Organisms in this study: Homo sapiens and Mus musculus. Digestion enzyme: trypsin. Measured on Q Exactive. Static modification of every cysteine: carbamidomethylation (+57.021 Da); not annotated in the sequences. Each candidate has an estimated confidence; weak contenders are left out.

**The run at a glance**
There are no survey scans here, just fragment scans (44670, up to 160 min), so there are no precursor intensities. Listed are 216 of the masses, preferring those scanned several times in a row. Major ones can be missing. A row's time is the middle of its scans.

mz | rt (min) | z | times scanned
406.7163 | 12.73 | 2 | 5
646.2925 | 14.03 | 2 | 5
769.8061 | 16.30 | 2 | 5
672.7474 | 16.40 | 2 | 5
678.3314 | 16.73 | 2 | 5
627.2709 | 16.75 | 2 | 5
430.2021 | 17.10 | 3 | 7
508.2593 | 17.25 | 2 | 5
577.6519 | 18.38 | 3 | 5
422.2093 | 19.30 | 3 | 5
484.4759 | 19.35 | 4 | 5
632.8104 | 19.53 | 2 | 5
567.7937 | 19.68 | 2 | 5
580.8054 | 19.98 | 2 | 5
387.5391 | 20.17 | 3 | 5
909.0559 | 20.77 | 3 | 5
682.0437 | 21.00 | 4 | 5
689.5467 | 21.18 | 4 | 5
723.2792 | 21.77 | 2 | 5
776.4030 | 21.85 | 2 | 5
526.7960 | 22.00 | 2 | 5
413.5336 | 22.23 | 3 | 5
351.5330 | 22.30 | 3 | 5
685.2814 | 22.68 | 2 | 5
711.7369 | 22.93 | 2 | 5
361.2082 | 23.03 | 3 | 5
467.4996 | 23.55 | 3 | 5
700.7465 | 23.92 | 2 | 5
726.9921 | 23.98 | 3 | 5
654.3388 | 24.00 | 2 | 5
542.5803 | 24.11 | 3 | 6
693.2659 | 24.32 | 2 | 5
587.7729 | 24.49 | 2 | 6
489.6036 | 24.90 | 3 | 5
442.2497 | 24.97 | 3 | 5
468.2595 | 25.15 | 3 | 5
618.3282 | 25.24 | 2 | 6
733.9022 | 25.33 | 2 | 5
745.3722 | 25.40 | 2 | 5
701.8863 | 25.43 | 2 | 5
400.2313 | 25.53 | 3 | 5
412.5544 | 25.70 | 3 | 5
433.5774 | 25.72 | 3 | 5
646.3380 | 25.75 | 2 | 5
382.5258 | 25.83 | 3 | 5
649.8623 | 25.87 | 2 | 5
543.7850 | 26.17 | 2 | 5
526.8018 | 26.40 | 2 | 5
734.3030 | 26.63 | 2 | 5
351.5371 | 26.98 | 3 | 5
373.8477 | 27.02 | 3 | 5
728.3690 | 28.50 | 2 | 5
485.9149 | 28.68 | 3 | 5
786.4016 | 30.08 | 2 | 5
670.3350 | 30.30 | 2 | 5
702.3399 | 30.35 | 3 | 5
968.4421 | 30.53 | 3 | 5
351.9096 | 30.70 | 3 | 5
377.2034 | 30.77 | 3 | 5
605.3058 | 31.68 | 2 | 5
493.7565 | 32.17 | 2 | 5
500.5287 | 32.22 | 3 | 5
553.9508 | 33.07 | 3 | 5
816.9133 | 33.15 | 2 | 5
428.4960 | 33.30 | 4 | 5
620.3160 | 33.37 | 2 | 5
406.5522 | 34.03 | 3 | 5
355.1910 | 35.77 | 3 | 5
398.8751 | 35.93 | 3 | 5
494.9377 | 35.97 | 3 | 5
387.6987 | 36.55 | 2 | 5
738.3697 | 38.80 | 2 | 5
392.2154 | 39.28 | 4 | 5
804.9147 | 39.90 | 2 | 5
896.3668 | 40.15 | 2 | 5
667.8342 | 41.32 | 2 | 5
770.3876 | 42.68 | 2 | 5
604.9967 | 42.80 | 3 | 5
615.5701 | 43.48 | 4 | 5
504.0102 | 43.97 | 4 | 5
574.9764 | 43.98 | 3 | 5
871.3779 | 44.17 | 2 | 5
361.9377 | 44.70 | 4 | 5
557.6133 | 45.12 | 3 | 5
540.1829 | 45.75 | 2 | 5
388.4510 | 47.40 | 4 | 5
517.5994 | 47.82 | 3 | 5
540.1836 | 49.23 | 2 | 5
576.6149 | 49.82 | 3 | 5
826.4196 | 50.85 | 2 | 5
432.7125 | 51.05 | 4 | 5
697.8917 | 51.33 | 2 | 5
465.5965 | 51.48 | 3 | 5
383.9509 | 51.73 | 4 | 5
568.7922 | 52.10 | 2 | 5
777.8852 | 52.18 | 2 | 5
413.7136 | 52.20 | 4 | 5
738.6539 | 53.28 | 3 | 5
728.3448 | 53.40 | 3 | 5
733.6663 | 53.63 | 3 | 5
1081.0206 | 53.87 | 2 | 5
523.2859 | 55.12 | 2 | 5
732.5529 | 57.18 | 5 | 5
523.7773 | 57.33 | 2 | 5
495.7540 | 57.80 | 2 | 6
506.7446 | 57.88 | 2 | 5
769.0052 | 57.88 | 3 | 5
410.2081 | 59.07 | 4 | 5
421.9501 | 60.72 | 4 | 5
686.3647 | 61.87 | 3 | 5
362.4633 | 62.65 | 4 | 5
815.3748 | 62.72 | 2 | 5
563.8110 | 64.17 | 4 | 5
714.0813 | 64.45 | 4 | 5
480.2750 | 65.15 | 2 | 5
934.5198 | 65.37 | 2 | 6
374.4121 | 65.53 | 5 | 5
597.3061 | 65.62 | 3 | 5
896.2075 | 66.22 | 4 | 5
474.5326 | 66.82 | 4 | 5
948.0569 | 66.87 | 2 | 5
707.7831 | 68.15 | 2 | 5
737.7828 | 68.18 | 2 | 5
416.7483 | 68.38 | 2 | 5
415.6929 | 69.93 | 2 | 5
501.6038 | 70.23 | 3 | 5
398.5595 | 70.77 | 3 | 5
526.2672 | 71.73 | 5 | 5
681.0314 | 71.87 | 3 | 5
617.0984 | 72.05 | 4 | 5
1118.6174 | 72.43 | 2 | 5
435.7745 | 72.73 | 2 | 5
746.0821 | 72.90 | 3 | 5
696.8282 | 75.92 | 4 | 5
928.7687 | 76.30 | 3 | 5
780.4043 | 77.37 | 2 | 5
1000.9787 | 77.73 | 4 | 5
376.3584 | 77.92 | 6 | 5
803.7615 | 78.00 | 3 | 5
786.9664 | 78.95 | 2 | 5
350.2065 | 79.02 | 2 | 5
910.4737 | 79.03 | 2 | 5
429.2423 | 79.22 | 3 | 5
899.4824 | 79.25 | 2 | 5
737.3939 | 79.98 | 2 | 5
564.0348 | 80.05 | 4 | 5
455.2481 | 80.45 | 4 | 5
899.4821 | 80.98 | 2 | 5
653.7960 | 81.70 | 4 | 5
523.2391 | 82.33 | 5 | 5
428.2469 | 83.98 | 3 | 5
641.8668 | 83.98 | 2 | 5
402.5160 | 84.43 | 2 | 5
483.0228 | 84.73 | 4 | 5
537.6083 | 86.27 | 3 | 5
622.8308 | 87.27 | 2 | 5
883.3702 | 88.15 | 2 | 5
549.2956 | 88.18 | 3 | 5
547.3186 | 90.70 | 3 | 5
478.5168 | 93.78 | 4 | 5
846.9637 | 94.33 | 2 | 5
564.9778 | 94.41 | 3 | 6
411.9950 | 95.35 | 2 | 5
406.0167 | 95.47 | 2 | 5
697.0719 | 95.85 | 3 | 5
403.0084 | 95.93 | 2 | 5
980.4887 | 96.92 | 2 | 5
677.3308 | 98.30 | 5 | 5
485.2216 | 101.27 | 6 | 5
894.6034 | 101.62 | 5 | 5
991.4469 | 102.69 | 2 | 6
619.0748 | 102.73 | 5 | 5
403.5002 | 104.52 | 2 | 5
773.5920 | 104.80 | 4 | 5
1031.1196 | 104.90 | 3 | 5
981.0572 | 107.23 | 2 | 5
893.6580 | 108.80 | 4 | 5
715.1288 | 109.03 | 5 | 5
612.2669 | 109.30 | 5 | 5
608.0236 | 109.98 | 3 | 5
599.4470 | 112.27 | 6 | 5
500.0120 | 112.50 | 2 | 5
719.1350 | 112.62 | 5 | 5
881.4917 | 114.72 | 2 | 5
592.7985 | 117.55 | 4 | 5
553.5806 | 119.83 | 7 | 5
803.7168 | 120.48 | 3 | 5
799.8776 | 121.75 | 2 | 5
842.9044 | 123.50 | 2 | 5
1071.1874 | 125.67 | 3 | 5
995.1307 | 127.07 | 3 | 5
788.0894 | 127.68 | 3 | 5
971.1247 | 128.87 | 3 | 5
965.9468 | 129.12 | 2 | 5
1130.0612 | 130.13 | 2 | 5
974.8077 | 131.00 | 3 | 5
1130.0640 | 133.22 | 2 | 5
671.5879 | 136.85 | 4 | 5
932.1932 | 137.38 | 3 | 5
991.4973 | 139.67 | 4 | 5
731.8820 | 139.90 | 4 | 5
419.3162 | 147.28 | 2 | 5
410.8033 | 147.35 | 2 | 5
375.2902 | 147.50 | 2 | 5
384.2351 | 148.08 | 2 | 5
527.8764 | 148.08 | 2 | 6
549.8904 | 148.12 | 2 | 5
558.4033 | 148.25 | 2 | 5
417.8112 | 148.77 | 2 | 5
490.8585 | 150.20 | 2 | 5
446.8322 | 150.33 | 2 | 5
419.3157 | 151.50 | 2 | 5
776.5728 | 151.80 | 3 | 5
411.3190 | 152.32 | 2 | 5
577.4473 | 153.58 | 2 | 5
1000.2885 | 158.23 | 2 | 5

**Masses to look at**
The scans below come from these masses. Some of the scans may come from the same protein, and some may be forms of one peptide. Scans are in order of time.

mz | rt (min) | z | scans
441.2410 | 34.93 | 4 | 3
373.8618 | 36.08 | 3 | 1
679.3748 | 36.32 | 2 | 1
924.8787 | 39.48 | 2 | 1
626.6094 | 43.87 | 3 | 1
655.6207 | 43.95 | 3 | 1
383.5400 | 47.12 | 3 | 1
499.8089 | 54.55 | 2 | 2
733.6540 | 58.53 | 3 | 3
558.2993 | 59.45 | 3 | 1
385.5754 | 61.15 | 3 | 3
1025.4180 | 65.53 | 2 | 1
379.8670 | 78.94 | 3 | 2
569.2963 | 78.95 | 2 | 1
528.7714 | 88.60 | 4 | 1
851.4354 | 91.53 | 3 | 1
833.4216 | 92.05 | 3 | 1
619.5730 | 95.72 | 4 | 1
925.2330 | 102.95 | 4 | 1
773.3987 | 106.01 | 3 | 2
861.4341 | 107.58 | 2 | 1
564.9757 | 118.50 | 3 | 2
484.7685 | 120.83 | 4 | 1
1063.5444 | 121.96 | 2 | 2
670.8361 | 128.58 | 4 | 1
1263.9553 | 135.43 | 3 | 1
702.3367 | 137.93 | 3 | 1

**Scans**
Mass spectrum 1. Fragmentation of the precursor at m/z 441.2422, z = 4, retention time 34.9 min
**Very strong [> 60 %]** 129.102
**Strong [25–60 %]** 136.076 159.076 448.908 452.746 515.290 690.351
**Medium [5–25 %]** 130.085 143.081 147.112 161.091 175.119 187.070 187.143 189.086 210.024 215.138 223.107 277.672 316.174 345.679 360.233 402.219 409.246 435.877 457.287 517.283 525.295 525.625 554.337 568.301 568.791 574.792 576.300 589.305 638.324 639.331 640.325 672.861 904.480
Interpretation: STGKENKITITNDKGR
Match probability: 90%
Next best: nothing close
From: Heat shock cognate 71 kDa protein (HSPA8, P11142) (or a close relative)
Assigned peaks: 175.119 [y1], 360.233 [y3], 589.305 [y5], 690.351 [y6], 345.679 [y6++], 402.219 [y7++], 904.480 [y8], 452.746 [y8++], 525.295 [y14+++], 189.086 [b2], 161.091 [a2], 525.625 [y14+++ 13C]

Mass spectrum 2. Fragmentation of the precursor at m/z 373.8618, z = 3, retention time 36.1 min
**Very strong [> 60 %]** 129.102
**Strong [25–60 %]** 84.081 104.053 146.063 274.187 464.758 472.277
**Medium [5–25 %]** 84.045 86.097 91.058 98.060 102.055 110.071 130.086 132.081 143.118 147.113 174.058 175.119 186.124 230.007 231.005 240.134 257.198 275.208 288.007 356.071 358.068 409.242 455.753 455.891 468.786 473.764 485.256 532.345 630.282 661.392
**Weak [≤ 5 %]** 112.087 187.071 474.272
Interpretation: [+42.0106]-MEGVEEKKK
Match probability: 99%
Next best: nothing close
From: Large ribosomal subunit protein uL30 (RPL7, P18124)
Assigned peaks: 147.113 [y1], 275.208 [y2], 532.345 [y4], 661.392 [y5], 409.242 [y7++], 473.764 [y8++], 174.058 [b1], 129.102 [y1-H2O], 130.086 [y1-NH3], 257.198 [y2-H2O], 464.758 [y8-H2O++], 146.063 [a1], 84.045 [imm(E-H2O)], 84.081 [imm(K-NH3)], 102.055 [imm(E)], 104.053 [imm(M)]

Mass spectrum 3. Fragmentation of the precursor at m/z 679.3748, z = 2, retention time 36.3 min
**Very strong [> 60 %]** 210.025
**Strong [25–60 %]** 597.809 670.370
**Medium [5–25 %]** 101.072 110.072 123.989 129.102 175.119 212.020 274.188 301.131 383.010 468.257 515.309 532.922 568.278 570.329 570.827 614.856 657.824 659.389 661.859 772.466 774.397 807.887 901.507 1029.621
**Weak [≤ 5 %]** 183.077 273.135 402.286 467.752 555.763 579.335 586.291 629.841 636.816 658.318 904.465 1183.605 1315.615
Interpretation: EAQKELQEKVR
Match probability: 99%
Next best: nothing close
From: U4/U6 small nuclear ribonucleoprotein Prp3 (PRPF3, O43395)
Assigned peaks: 175.119 [y1], 274.188 [y2], 402.286 [y3], 659.389 [y5], 772.466 [y6], 901.507 [y7], 1029.621 [y8], 515.309 [y8++], 579.335 [y9++], 614.856 [y10++], 586.291 [b5], 570.329 [y9-H2O++], 570.827 [y9-NH3++], 183.077 [b2-H2O], 568.278 [b5-H2O], 670.370 [precursor-H2O++], 101.072 [imm(Q)]

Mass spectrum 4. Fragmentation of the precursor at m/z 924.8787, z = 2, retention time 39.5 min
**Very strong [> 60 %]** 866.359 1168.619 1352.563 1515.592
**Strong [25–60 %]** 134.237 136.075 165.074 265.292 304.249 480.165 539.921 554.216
Interpretation: GSRGGSGGSYGGGGSGGGYGGGSG
Match probability: 60%
Next best: other, probability 40%
From: Keratin, type I cytoskeletal 9 (KRT9, P35527) (or a close relative), a common contaminant, if the peptide is right
Assigned peaks: 554.216 [y7], 866.359 [b10], 1352.563 [b18], 1515.592 [b19], 136.075 [imm(Y)]

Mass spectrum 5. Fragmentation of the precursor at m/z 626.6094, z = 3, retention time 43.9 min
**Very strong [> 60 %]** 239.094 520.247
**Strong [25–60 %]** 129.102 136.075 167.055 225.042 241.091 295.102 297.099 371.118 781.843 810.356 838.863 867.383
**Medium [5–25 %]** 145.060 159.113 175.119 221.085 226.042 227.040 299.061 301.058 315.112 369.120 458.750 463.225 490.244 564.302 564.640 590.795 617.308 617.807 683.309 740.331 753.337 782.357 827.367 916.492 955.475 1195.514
Interpretation: SGGGGGGGRFSSSSGYGGGSSR
Match probability: 99%
Next best: nothing close
From: Keratin, type I cytoskeletal 9 (KRT9, P35527) (or a close relative), a common contaminant
Assigned peaks: 175.119 [y1], 463.225 [y5], 520.247 [y6], 683.309 [y7], 740.331 [y8], 827.367 [y9], 753.337 [y16++], 781.843 [y17++], 810.356 [y18++], 838.863 [y19++], 867.383 [y20++], 145.060 [b2], 1195.514 [b15], 241.091 [b4-H2O], 136.075 [imm(Y)]

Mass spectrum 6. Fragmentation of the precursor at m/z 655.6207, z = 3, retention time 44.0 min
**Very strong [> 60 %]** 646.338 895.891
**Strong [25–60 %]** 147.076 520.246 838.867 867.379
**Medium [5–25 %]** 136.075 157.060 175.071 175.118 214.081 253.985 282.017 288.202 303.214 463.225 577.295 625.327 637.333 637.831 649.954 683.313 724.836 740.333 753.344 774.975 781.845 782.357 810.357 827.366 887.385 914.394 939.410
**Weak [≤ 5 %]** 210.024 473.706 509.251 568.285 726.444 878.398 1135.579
Against scan 5, the neutral mass is about 87.03 Da heavier. Shared peaks include that scan's y7, y8, y9, y16++, y17++, y18++, y19++ and y20++.
Interpretation: SSGGGGGGGRFSSSSGYGGGSSR
Match probability: 99%
Next best: nothing close
From: Keratin, type I cytoskeletal 9 (KRT9, P35527) (or a close relative), a common contaminant
Assigned peaks: 175.118 [y1], 463.225 [y5], 520.246 [y6], 683.313 [y7], 740.333 [y8], 827.366 [y9], 914.394 [y10], 724.836 [y15++], 753.344 [y16++], 781.845 [y17++], 810.357 [y18++], 838.867 [y19++], 867.379 [y20++], 895.891 [y21++], 939.410 [y22++], 175.071 [b2], 887.385 [y21-NH3++], 157.060 [b2-H2O], 214.081 [b3-H2O], 473.706 [b12-H2O++], 147.076 [a2], 649.954 [precursor-NH3+++], 136.075 [imm(Y)]

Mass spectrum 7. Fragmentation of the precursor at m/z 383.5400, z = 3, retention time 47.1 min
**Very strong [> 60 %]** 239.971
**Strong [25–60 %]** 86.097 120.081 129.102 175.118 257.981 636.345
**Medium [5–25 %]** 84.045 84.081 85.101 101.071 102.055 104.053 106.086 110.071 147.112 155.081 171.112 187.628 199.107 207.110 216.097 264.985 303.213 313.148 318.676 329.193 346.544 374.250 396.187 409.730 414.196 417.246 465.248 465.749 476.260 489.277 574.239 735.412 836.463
Interpretation: PTNTVFDAKR
Match probability: 99%
Next best: nothing close
From: Heat shock cognate 71 kDa protein (HSPA8, P11142)
Assigned peaks: 175.118 [y1], 303.213 [y2], 374.250 [y3], 187.628 [y3++], 489.277 [y4], 636.345 [y5], 318.676 [y5++], 735.412 [y6], 836.463 [y7], 199.107 [b2], 313.148 [b3], 414.196 [b4], 409.730 [y7-H2O++], 396.187 [b4-H2O], 171.112 [a2], 84.081 [imm(K-NH3)], 120.081 [imm(F)]

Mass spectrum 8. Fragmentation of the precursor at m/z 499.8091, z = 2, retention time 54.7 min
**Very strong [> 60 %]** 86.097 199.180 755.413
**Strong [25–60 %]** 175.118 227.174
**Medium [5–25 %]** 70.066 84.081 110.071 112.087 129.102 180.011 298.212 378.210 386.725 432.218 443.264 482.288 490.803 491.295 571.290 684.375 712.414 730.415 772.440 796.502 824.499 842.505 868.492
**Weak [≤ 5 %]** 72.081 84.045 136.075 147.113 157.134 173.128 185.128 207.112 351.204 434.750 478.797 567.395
Interpretation: LIALRQER
Match probability: 98%
Next best: nothing close
From: Serine/Arginine-related protein 53 (RSRC1, Q96IZ7)
Assigned peaks: 175.118 [y1], 432.218 [y3], 351.204 [y5++], 772.440 [y6], 386.725 [y6++], 443.264 [y7++], 227.174 [b2], 298.212 [b3], 567.395 [b5], 824.499 [b7], 571.290 [y4-NH3], 684.375 [y5-NH3], 755.413 [y6-NH3], 378.210 [y6-NH3++], 868.492 [y7-NH3], 434.750 [y7-NH3++], 199.180 [a2], 796.502 [a7], 490.803 [precursor-H2O++], 491.295 [precursor-NH3++], 157.134 [int IA-CO], 185.128 [int IA], 84.045 [imm(E-H2O)], 86.097 [imm(L/I)], 112.087 [imm(R-NH3)]

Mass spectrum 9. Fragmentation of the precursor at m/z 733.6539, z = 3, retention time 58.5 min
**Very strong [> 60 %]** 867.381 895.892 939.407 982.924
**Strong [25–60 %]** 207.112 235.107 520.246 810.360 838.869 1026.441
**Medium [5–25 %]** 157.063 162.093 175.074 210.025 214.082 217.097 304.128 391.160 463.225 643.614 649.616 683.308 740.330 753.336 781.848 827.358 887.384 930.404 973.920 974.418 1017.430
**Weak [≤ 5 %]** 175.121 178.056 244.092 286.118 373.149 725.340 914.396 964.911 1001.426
Compared with scan 6, the neutral mass is about 234.10 Da heavier. Recurring here: that scan's y10, y16++, y17++, y18++, y19++, y20++, y21++ and y22++.
Interpretation: FSSSGGGGGGGRFSSSSGYGGGSSR
Match probability: 99%
Next best: nothing close
From: Keratin, type I cytoskeletal 9 (KRT9, P35527) (or a close relative), a common contaminant
Assigned peaks: 175.121 [y1], 463.225 [y5], 520.246 [y6], 683.308 [y7], 740.330 [y8], 827.358 [y9], 914.396 [y10], 1001.426 [y11], 753.336 [y16++], 781.848 [y17++], 810.360 [y18++], 838.869 [y19++], 867.381 [y20++], 895.892 [y21++], 939.407 [y22++], 982.924 [y23++], 1026.441 [y24++], 235.107 [b2], 887.384 [y21-NH3++], 930.404 [y22-H2O++], 973.920 [y23-H2O++], 974.418 [y23-NH3++], 1017.430 [y24-H2O++], 217.097 [b2-H2O], 304.128 [b3-H2O], 391.160 [b4-H2O], 207.112 [a2]

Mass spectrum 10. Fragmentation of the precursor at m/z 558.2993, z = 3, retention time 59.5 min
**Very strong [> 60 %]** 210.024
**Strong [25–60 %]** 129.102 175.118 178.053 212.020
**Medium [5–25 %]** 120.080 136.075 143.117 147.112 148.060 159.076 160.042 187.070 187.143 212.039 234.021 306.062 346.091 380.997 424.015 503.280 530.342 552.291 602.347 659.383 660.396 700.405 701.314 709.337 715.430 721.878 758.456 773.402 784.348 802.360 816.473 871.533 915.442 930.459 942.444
Interpretation: KEEDQATLVEQVKR
Match probability: 90%
Next best: nothing close
From: Serine/Arginine-related protein 53 (RSRC1, Q96IZ7)
Assigned peaks: 175.118 [y1], 530.342 [y4], 659.383 [y5], 758.456 [y6], 871.533 [y7], 701.314 [b6], 802.360 [b7], 915.442 [b8], 784.348 [b7-H2O], 552.291 [precursor-H2O+++]

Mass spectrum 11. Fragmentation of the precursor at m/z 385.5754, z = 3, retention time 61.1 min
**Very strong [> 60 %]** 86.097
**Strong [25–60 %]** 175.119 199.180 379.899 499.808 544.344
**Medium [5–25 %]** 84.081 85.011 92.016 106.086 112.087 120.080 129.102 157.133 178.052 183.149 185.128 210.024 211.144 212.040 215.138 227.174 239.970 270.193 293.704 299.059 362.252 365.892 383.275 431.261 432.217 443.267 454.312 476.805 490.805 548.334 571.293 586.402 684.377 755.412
Relative to scan 8, this peptide measures about 156.10 Da heavier. Shared peaks include scan 8's y1, y3 and y7++. Moved by the same mass: that scan's b2 to 383.275 (b3 here), b3 to 454.312 (b4 here).
Interpretation: RLIALRQER
Match probability: 99%
Next best: nothing close
From: Serine/Arginine-related protein 53 (RSRC1, Q96IZ7)
Assigned peaks: 175.119 [y1], 432.217 [y3], 443.267 [y7++], 499.808 [y8++], 270.193 [b2], 383.275 [b3], 454.312 [b4], 362.252 [b6++], 490.805 [b8++], 571.293 [y4-NH3], 684.377 [y5-NH3], 755.412 [y6-NH3], 379.899 [precursor-NH3+++], 157.133 [int IA-CO], 185.128 [int IA], 199.180 [int LI-CO], 227.174 [int LI], 86.097 [imm(L/I)], 112.087 [imm(R-NH3)]

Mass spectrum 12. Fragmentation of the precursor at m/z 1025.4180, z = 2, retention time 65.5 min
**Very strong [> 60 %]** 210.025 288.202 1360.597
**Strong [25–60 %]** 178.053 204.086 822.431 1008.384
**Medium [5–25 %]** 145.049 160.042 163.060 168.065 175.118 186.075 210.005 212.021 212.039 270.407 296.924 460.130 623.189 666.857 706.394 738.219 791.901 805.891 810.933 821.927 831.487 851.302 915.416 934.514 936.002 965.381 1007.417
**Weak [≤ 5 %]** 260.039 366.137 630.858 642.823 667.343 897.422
Interpretation: not identified

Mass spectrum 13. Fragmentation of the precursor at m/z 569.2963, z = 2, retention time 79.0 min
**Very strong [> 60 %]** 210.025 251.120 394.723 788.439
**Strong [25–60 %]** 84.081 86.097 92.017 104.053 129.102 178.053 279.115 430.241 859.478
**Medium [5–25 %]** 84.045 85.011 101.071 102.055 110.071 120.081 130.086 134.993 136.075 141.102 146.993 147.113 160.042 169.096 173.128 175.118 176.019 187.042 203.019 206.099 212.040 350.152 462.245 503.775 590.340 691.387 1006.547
Interpretation: MFAPTKTWR
Match probability: 99%
Next best: nothing close
From: Large ribosomal subunit protein uL4 (RPL4, P36578)
Assigned peaks: 175.118 [y1], 462.245 [y3], 590.340 [y4], 691.387 [y5], 788.439 [y6], 394.723 [y6++], 859.478 [y7], 430.241 [y7++], 1006.547 [y8], 503.775 [y8++], 279.115 [b2], 350.152 [b3], 251.120 [a2], 141.102 [int AP-CO], 169.096 [int AP], 84.081 [imm(K-NH3)], 104.053 [imm(M)], 120.081 [imm(F)]

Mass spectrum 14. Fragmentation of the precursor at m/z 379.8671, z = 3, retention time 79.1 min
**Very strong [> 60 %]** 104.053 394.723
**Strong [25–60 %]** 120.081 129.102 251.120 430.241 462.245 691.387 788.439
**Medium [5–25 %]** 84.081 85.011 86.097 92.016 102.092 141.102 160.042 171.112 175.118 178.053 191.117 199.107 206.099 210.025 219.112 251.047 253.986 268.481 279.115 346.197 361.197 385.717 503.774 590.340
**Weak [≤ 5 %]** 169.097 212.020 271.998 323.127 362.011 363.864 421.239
The same neutral mass as scan 13, at another charge and at about the same time. Shared peaks include that scan's y1, y3, y4, y5, y6, y6++, y7++ and y8++.
Interpretation: MFAPTKTWR
Match probability: 99%
Next best: nothing close
From: Large ribosomal subunit protein uL4 (RPL4, P36578)
Assigned peaks: 175.118 [y1], 361.197 [y2], 462.245 [y3], 590.340 [y4], 691.387 [y5], 346.197 [y5++], 788.439 [y6], 394.723 [y6++], 430.241 [y7++], 503.774 [y8++], 279.115 [b2], 385.717 [y6-H2O++], 421.239 [y7-H2O++], 251.120 [a2], 141.102 [int AP-CO], 169.097 [int AP], 171.112 [int PT-CO], 191.117 [int FA-CO], 199.107 [int PT], 219.112 [int FA], 84.081 [imm(K-NH3)], 104.053 [imm(M)], 120.081 [imm(F)]

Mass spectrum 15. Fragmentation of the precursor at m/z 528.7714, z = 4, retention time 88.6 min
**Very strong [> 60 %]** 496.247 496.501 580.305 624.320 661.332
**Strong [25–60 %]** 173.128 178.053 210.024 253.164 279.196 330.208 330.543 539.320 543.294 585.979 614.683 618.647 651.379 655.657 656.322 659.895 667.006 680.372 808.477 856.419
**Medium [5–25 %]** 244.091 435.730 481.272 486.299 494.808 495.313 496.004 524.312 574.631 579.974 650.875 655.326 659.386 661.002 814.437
Interpretation: [+42.0106]-AQDQGEKENPMRELRIR
Match probability: 90%
Next best: nothing close
From: Large ribosomal subunit protein uL5 (RPL11, P62913)
Assigned peaks: 279.196 [y4++], 481.272 [y11+++], 814.437 [y13++], 543.294 [y13+++], 585.979 [y14+++], 624.320 [y15+++], 667.006 [y16+++]

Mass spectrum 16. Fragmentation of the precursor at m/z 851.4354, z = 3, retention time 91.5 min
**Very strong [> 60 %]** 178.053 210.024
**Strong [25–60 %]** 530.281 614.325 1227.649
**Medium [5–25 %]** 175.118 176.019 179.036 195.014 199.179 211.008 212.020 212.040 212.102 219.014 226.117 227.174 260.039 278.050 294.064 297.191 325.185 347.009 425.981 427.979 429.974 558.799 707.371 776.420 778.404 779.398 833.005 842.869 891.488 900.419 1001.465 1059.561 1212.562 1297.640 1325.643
Interpretation: [+42.0106]-SAGSERGAAATPGGLPAPCASKVELR
Match probability: 60%
Next best: other, probability 40%
From: Copine-7 (CPNE7, Q9UBL6), if the peptide is right
Assigned peaks: 175.118 [y1], 1059.561 [y9], 530.281 [y9++], 1227.649 [y11], 614.325 [y11++], 776.420 [y15++], 900.419 [b10], 1001.465 [b11], 1212.562 [b14], 1325.643 [b15], 212.102 [int PGG], 325.185 [int PGGL]

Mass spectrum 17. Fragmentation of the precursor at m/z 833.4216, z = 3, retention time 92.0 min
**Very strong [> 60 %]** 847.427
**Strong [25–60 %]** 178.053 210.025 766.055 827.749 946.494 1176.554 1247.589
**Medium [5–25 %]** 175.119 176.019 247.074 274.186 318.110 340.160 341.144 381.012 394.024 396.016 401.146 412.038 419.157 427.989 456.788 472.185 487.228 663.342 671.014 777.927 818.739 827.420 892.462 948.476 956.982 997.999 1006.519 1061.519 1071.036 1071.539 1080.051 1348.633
Interpretation: TTHFVEGGDAGNREDQINRLIR
Match probability: 90%
Next best: nothing close
From: Large ribosomal subunit protein uL30 (RPL7, P18124)
Assigned peaks: 175.119 [y1], 456.788 [y7++], 777.927 [y13++], 892.462 [y16++], 956.982 [y17++], 1006.519 [y18++], 1080.051 [y19++], 766.055 [y20+++], 340.160 [b3], 487.228 [b4], 948.476 [y17-NH3++], 997.999 [y18-NH3++], 1071.036 [y19-H2O++], 1071.539 [y19-NH3++], 827.420 [precursor-H2O+++], 827.749 [precursor-NH3+++]

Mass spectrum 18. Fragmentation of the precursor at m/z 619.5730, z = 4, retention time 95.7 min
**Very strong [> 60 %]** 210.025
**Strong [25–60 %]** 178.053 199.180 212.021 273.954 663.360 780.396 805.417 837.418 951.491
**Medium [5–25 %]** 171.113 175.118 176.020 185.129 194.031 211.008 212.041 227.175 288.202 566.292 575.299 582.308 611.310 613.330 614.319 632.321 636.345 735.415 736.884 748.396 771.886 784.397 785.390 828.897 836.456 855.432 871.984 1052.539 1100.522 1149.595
Compared with scan 7, the neutral mass is about 1326.66 Da heavier. The peaks in common include scan 7's y1, y5, y6 and y7.
Interpretation: LIGDAAKNQVAMNPTN[+0.9840]TVFDAKR
Match probability: 90%
Next best: nothing close
From: Heat shock cognate 71 kDa protein (HSPA8, P11142)
Assigned peaks: 175.118 [y1], 636.345 [y5], 735.415 [y6], 836.456 [y7], 951.491 [y8], 1052.539 [y9], 1149.595 [y10], 575.299 [y10++], 632.321 [y11++], 227.175 [b2], 566.292 [y10-H2O++], 199.180 [a2]

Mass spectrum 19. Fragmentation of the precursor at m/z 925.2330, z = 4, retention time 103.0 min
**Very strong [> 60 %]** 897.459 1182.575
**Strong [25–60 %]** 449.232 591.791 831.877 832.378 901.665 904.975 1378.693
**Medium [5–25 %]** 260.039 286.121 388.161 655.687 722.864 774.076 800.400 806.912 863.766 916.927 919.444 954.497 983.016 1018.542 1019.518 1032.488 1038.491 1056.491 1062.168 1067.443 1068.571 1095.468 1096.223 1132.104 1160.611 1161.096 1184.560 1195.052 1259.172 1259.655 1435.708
Interpretation: SQETPATKKAVQGGGATPVVGAVQGPVPGMPPMTQAPR
Match probability: 90%
Next best: nothing close
From: U1 small nuclear ribonucleoprotein A (SNRPA, P09012)
Assigned peaks: 800.400 [y7], 897.459 [y8], 449.232 [y8++], 1182.575 [y11], 591.791 [y11++], 1378.693 [y13], 1435.708 [y14], 806.912 [b17++], 904.975 [b19++], 954.497 [b20++], 983.016 [b21++], 655.687 [b21+++], 1018.542 [b22++], 1132.104 [b24++], 1160.611 [b25++], 774.076 [b25+++], 286.121 [int PGM]

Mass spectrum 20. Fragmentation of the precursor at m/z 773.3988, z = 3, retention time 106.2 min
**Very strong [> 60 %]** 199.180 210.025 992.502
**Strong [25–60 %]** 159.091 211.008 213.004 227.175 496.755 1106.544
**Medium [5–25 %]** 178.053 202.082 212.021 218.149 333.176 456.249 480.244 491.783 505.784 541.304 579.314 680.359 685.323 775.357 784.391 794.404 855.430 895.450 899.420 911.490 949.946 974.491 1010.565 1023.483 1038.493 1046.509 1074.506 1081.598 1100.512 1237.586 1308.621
Against scan 18, this peptide measures about 157.09 Da lighter. Recurring here: that scan's b2. Shifted by that mass, divided by the ion's charge: scan 18's y8 to 794.404 (y7 here), y9 to 895.450 (y8 here), y10 to 992.502 (y9 here), y10++ to 496.755 (y9++ here).
Interpretation: LIGDAAKNQVAMNPTNTVFDAK
Match probability: 99%
Next best: nothing close
From: Heat shock cognate 71 kDa protein (HSPA8, P11142)
Assigned peaks: 218.149 [y2], 333.176 [y3], 480.244 [y4], 579.314 [y5], 680.359 [y6], 794.404 [y7], 895.450 [y8], 992.502 [y9], 496.755 [y9++], 1106.544 [y10], 1237.586 [y11], 1308.621 [y12], 1046.509 [y20++], 227.175 [b2], 911.490 [b9], 456.249 [b9++], 1010.565 [b10], 505.784 [b10++], 1081.598 [b11], 974.491 [y9-H2O], 199.180 [a2]

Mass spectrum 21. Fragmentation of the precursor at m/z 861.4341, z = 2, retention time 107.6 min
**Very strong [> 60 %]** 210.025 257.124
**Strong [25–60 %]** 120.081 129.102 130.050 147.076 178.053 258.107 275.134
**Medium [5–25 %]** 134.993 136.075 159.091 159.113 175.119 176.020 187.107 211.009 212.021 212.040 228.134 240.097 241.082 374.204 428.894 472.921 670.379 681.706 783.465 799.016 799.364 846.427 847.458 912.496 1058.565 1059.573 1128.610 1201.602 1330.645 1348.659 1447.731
Interpretation: VKEIEAIESDSFVQQ
Match probability: 99%
Next best: nothing close
From: Serine/Arginine-related protein 53 (RSRC1, Q96IZ7)
Assigned peaks: 147.076 [y1], 275.134 [y2], 374.204 [y3], 670.379 [b6], 783.465 [b7], 912.496 [b8], 1201.602 [b11], 1348.659 [b12], 1447.731 [b13], 130.050 [y1-NH3], 257.124 [y2-H2O], 258.107 [y2-NH3], 1330.645 [b12-H2O], 120.081 [imm(F)]

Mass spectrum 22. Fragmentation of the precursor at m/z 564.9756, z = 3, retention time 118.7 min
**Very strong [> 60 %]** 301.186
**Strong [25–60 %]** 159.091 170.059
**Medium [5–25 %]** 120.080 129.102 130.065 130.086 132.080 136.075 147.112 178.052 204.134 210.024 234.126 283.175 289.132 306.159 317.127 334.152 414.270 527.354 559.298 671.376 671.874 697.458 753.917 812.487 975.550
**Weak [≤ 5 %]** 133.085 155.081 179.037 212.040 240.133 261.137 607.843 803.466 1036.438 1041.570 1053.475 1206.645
Interpretation: WFQQKYDGIILPGK
Match probability: 99%
Next best: nothing close
From: Large ribosomal subunit protein uL5 (RPL11, P62913)
Assigned peaks: 147.112 [y1], 204.134 [y2], 301.186 [y3], 414.270 [y4], 527.354 [y5], 697.458 [y7], 812.487 [y8], 975.550 [y9], 753.917 [y13++], 334.152 [b2], 1053.475 [b8], 129.102 [y1-H2O], 130.086 [y1-NH3], 283.175 [y3-H2O], 607.843 [y11-NH3++], 671.376 [y12-H2O++], 671.874 [y12-NH3++], 306.159 [a2], 559.298 [precursor-NH3+++], 155.081 [int PG], 120.080 [imm(F)], 136.075 [imm(Y)], 159.091 [imm(W)]

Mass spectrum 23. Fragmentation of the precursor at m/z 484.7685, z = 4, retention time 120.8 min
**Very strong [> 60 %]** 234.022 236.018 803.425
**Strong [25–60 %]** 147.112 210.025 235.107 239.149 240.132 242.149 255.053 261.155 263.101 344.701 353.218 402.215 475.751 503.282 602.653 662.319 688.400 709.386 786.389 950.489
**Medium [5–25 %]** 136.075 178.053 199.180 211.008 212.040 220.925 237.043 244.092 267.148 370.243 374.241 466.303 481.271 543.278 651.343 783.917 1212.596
Interpretation: IQKLLQDFFN[+0.9840]GKELNK
Match probability: 99%
Next best: nothing close
From: Heat shock cognate 71 kDa protein (HSPA8, P11142) (or a close relative)
Assigned peaks: 147.112 [y1], 261.155 [y2], 374.241 [y3], 503.282 [y4], 688.400 [y6], 344.701 [y6++], 803.425 [y7], 402.215 [y7++], 950.489 [y8], 475.751 [y8++], 1212.596 [y10], 783.917 [y13++], 242.149 [b2], 370.243 [b3], 786.389 [y7-NH3], 662.319 [y11-NH3++], 353.218 [b3-NH3], 466.303 [b4-NH3], 235.107 [int DF-CO], 244.092 [int QD], 263.101 [int DF]

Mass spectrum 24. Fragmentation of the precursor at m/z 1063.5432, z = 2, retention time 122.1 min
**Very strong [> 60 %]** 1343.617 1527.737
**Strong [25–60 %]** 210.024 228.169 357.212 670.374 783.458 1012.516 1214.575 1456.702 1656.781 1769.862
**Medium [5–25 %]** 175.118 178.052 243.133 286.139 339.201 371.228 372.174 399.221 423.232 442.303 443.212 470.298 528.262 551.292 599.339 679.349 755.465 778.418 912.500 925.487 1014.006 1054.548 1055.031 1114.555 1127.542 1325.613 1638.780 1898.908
Relative to scan 21, the neutral mass is about 404.22 Da heavier. Shared peaks include that scan's b6, b7 and b8. Moved by the same mass: that scan's y1 to 551.292 (y4 here), y2 to 679.349 (y5 here), y3 to 778.418 (y6 here).
Interpretation: VKEIEAIESDSFVQQTFR
Match probability: 99%
Next best: nothing close
From: Serine/Arginine-related protein 53 (RSRC1, Q96IZ7)
Assigned peaks: 175.118 [y1], 423.232 [y3], 551.292 [y4], 679.349 [y5], 778.418 [y6], 925.487 [y7], 1012.516 [y8], 1127.542 [y9], 1214.575 [y10], 1343.617 [y11], 1456.702 [y12], 1527.737 [y13], 1656.781 [y14], 1769.862 [y15], 1898.908 [y16], 1014.006 [y17++], 228.169 [b2], 357.212 [b3], 470.298 [b4], 599.339 [b5], 670.374 [b6], 783.458 [b7], 912.500 [b8], 1114.555 [b10], 1325.613 [y11-H2O], 1638.780 [y14-H2O], 339.201 [b3-H2O], 442.303 [a4], 755.465 [a7], 1055.031 [precursor-NH3++], 243.133 [int EI], 371.228 [int KEI], 372.174 [int EIE], 443.212 [int EIEA]

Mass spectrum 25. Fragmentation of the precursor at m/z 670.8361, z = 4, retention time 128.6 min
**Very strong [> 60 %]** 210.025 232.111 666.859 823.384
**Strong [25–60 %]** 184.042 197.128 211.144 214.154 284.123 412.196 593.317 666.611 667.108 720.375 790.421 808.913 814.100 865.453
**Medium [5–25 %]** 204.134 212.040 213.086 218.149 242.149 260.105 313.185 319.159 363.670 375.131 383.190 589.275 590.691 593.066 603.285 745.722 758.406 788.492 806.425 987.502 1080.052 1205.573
Interpretation: CVDFQTLKLQELPDAVPHGEMPR
Match probability: 90%
Next best: nothing close
From: DNA replication licensing factor MCM5 (MCM5, P33992)
Assigned peaks: 589.275 [y5], 363.670 [y6++], 823.384 [y7], 412.196 [y7++], 1205.573 [y11], 603.285 [y11++], 1080.052 [y19++], 720.375 [y19+++], 260.105 [b2], 375.131 [b3], 232.111 [a2], 284.123 [int PDA], 383.190 [int PDAV]

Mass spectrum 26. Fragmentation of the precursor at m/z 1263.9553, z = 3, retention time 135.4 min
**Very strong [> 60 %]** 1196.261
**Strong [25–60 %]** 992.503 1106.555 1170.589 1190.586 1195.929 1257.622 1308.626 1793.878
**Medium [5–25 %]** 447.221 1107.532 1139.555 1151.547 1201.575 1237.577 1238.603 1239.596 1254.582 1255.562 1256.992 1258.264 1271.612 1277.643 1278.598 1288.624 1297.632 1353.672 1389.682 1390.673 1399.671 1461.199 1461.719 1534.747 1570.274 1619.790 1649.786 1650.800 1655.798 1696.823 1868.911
Interpretation: TTPSYVAFTDTERLIGDAAKN[+0.9840]QVAMNPTNTVFDAK as its M+2 isotope
Match probability: 65%
Next best: TTPSYVAFTDTERLIGDAAKNQ[+0.9840]VAMNPTNTVFDAK as its M+2 isotope, probability 15%; TTPSYVAFTDTERLIGDAAKNQVAMN[+0.9840]PTNTVFDAK as its M+2 isotope, probability 10%
From: Heat shock cognate 71 kDa protein (HSPA8, P11142)
Assigned peaks, taking the likeliest candidate: 992.503 [y9], 1106.555 [y10], 1237.577 [y11], 1308.626 [y12], 1650.800 [y15], 1461.199 [y27++], 1534.747 [y28++], 1570.274 [y29++], 1619.790 [y30++], 1389.682 [y13-H2O], 1390.673 [y13-NH3], 1257.622 [precursor-NH3+++], 447.221 [int PSYV]

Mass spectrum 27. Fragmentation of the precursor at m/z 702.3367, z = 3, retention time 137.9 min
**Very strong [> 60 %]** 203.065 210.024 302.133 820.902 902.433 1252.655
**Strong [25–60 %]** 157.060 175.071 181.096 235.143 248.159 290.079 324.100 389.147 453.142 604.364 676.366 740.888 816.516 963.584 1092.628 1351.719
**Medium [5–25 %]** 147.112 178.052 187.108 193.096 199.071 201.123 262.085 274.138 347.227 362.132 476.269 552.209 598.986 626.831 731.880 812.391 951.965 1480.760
Interpretation: SDVYCEVCEFLVKEVTK
Match probability: 99%
Next best: nothing close
From: Prosaposin (PSAP, P07602)
Assigned peaks: 147.112 [y1], 248.159 [y2], 347.227 [y3], 476.269 [y4], 604.364 [y5], 816.516 [y7], 963.584 [y8], 1092.628 [y9], 1252.655 [y10], 626.831 [y10++], 1351.719 [y11], 676.366 [y11++], 1480.760 [y12], 740.888 [y12++], 820.902 [y13++], 902.433 [y14++], 951.965 [y15++], 203.065 [b2], 302.133 [b3], 731.880 [y12-H2O++], 812.391 [y13-NH3++], 175.071 [a2], 274.138 [a3], 201.123 [int VT], 262.085 [int CE-CO], 290.079 [int CE], 324.100 [int YC], 389.147 [int CEV], 453.142 [int YCE], 552.209 [int VYCE]

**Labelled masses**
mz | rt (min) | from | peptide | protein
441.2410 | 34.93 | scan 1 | STGKENKITITNDKGR | HSPA8 (or a close relative)
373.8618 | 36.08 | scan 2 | [+42.0106]-MEGVEEKKK | RPL7
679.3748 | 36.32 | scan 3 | EAQKELQEKVR | PRPF3
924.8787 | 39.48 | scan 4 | GSRGGSGGSYGGGGSGGGYGGGSG (uncertain) | KRT9 (or a close relative), a contaminant, if the peptide is right
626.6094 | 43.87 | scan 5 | SGGGGGGGRFSSSSGYGGGSSR | KRT9 (or a close relative), a contaminant
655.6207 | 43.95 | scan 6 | SSGGGGGGGRFSSSSGYGGGSSR | KRT9 (or a close relative), a contaminant
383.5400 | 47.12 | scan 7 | PTNTVFDAKR | HSPA8
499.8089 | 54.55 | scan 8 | LIALRQER | RSRC1
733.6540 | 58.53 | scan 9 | FSSSGGGGGGGRFSSSSGYGGGSSR | KRT9 (or a close relative), a contaminant
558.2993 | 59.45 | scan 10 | KEEDQATLVEQVKR | RSRC1
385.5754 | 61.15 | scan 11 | RLIALRQER | RSRC1
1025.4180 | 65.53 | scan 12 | no label | -
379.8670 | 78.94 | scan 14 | MFAPTKTWR | RPL4
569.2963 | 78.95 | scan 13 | MFAPTKTWR | RPL4
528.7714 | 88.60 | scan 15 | [+42.0106]-AQDQGEKENPMRELRIR | RPL11
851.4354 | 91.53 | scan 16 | [+42.0106]-SAGSERGAAATPGGLPAPCASKVELR (uncertain) | CPNE7, if the peptide is right
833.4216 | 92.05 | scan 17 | TTHFVEGGDAGNREDQINRLIR | RPL7
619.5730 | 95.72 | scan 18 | LIGDAAKNQVAMNPTN[+0.9840]TVFDAKR | HSPA8
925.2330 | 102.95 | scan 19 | SQETPATKKAVQGGGATPVVGAVQGPVPGMPPMTQAPR | SNRPA
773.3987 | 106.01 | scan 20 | LIGDAAKNQVAMNPTNTVFDAK | HSPA8
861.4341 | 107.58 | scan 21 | VKEIEAIESDSFVQQ | RSRC1
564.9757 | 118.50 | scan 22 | WFQQKYDGIILPGK | RPL11
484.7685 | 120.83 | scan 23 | IQKLLQDFFN[+0.9840]GKELNK | HSPA8 (or a close relative)
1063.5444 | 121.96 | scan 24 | VKEIEAIESDSFVQQTFR | RSRC1
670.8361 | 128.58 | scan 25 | CVDFQTLKLQELPDAVPHGEMPR | MCM5
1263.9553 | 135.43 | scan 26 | TTPSYVAFTDTERLIGDAAKN[+0.9840]QVAMNPTNTVFDAK as its M+2 isotope (uncertain) | HSPA8
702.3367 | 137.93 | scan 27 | SDVYCEVCEFLVKEVTK | PSAP

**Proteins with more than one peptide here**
- Scans 1, 7, 18, 20, 23 and 26: 6 peptides of Heat shock cognate 71 kDa protein (HSPA8, P11142). These scans cover residues 37-72, 346-361 and 494-509 of its 646 residues. 2 of the peptides could also come from a close relative.
- Scans 2 and 17: 2 peptides of Large ribosomal subunit protein uL30 (RPL7, P18124). These scans cover residues 1-9 and 224-245 of its 248 residues.
- Scans 5, 6 and 9: 3 peptides of Keratin, type I cytoskeletal 9 (KRT9, P35527), a common contaminant. These scans cover residues 35-59 of its 623 residues. Scan 4 may belong here too.
- Scans 8, 10, 11, 21 and 24: 5 peptides of Serine/Arginine-related protein 53 (RSRC1, Q96IZ7). These scans cover residues 215-246 and 319-327 of its 334 residues.
- Scans 15 and 22: 2 peptides of Large ribosomal subunit protein uL5 (RPL11, P62913). These scans cover residues 2-18 and 165-178 of its 178 residues.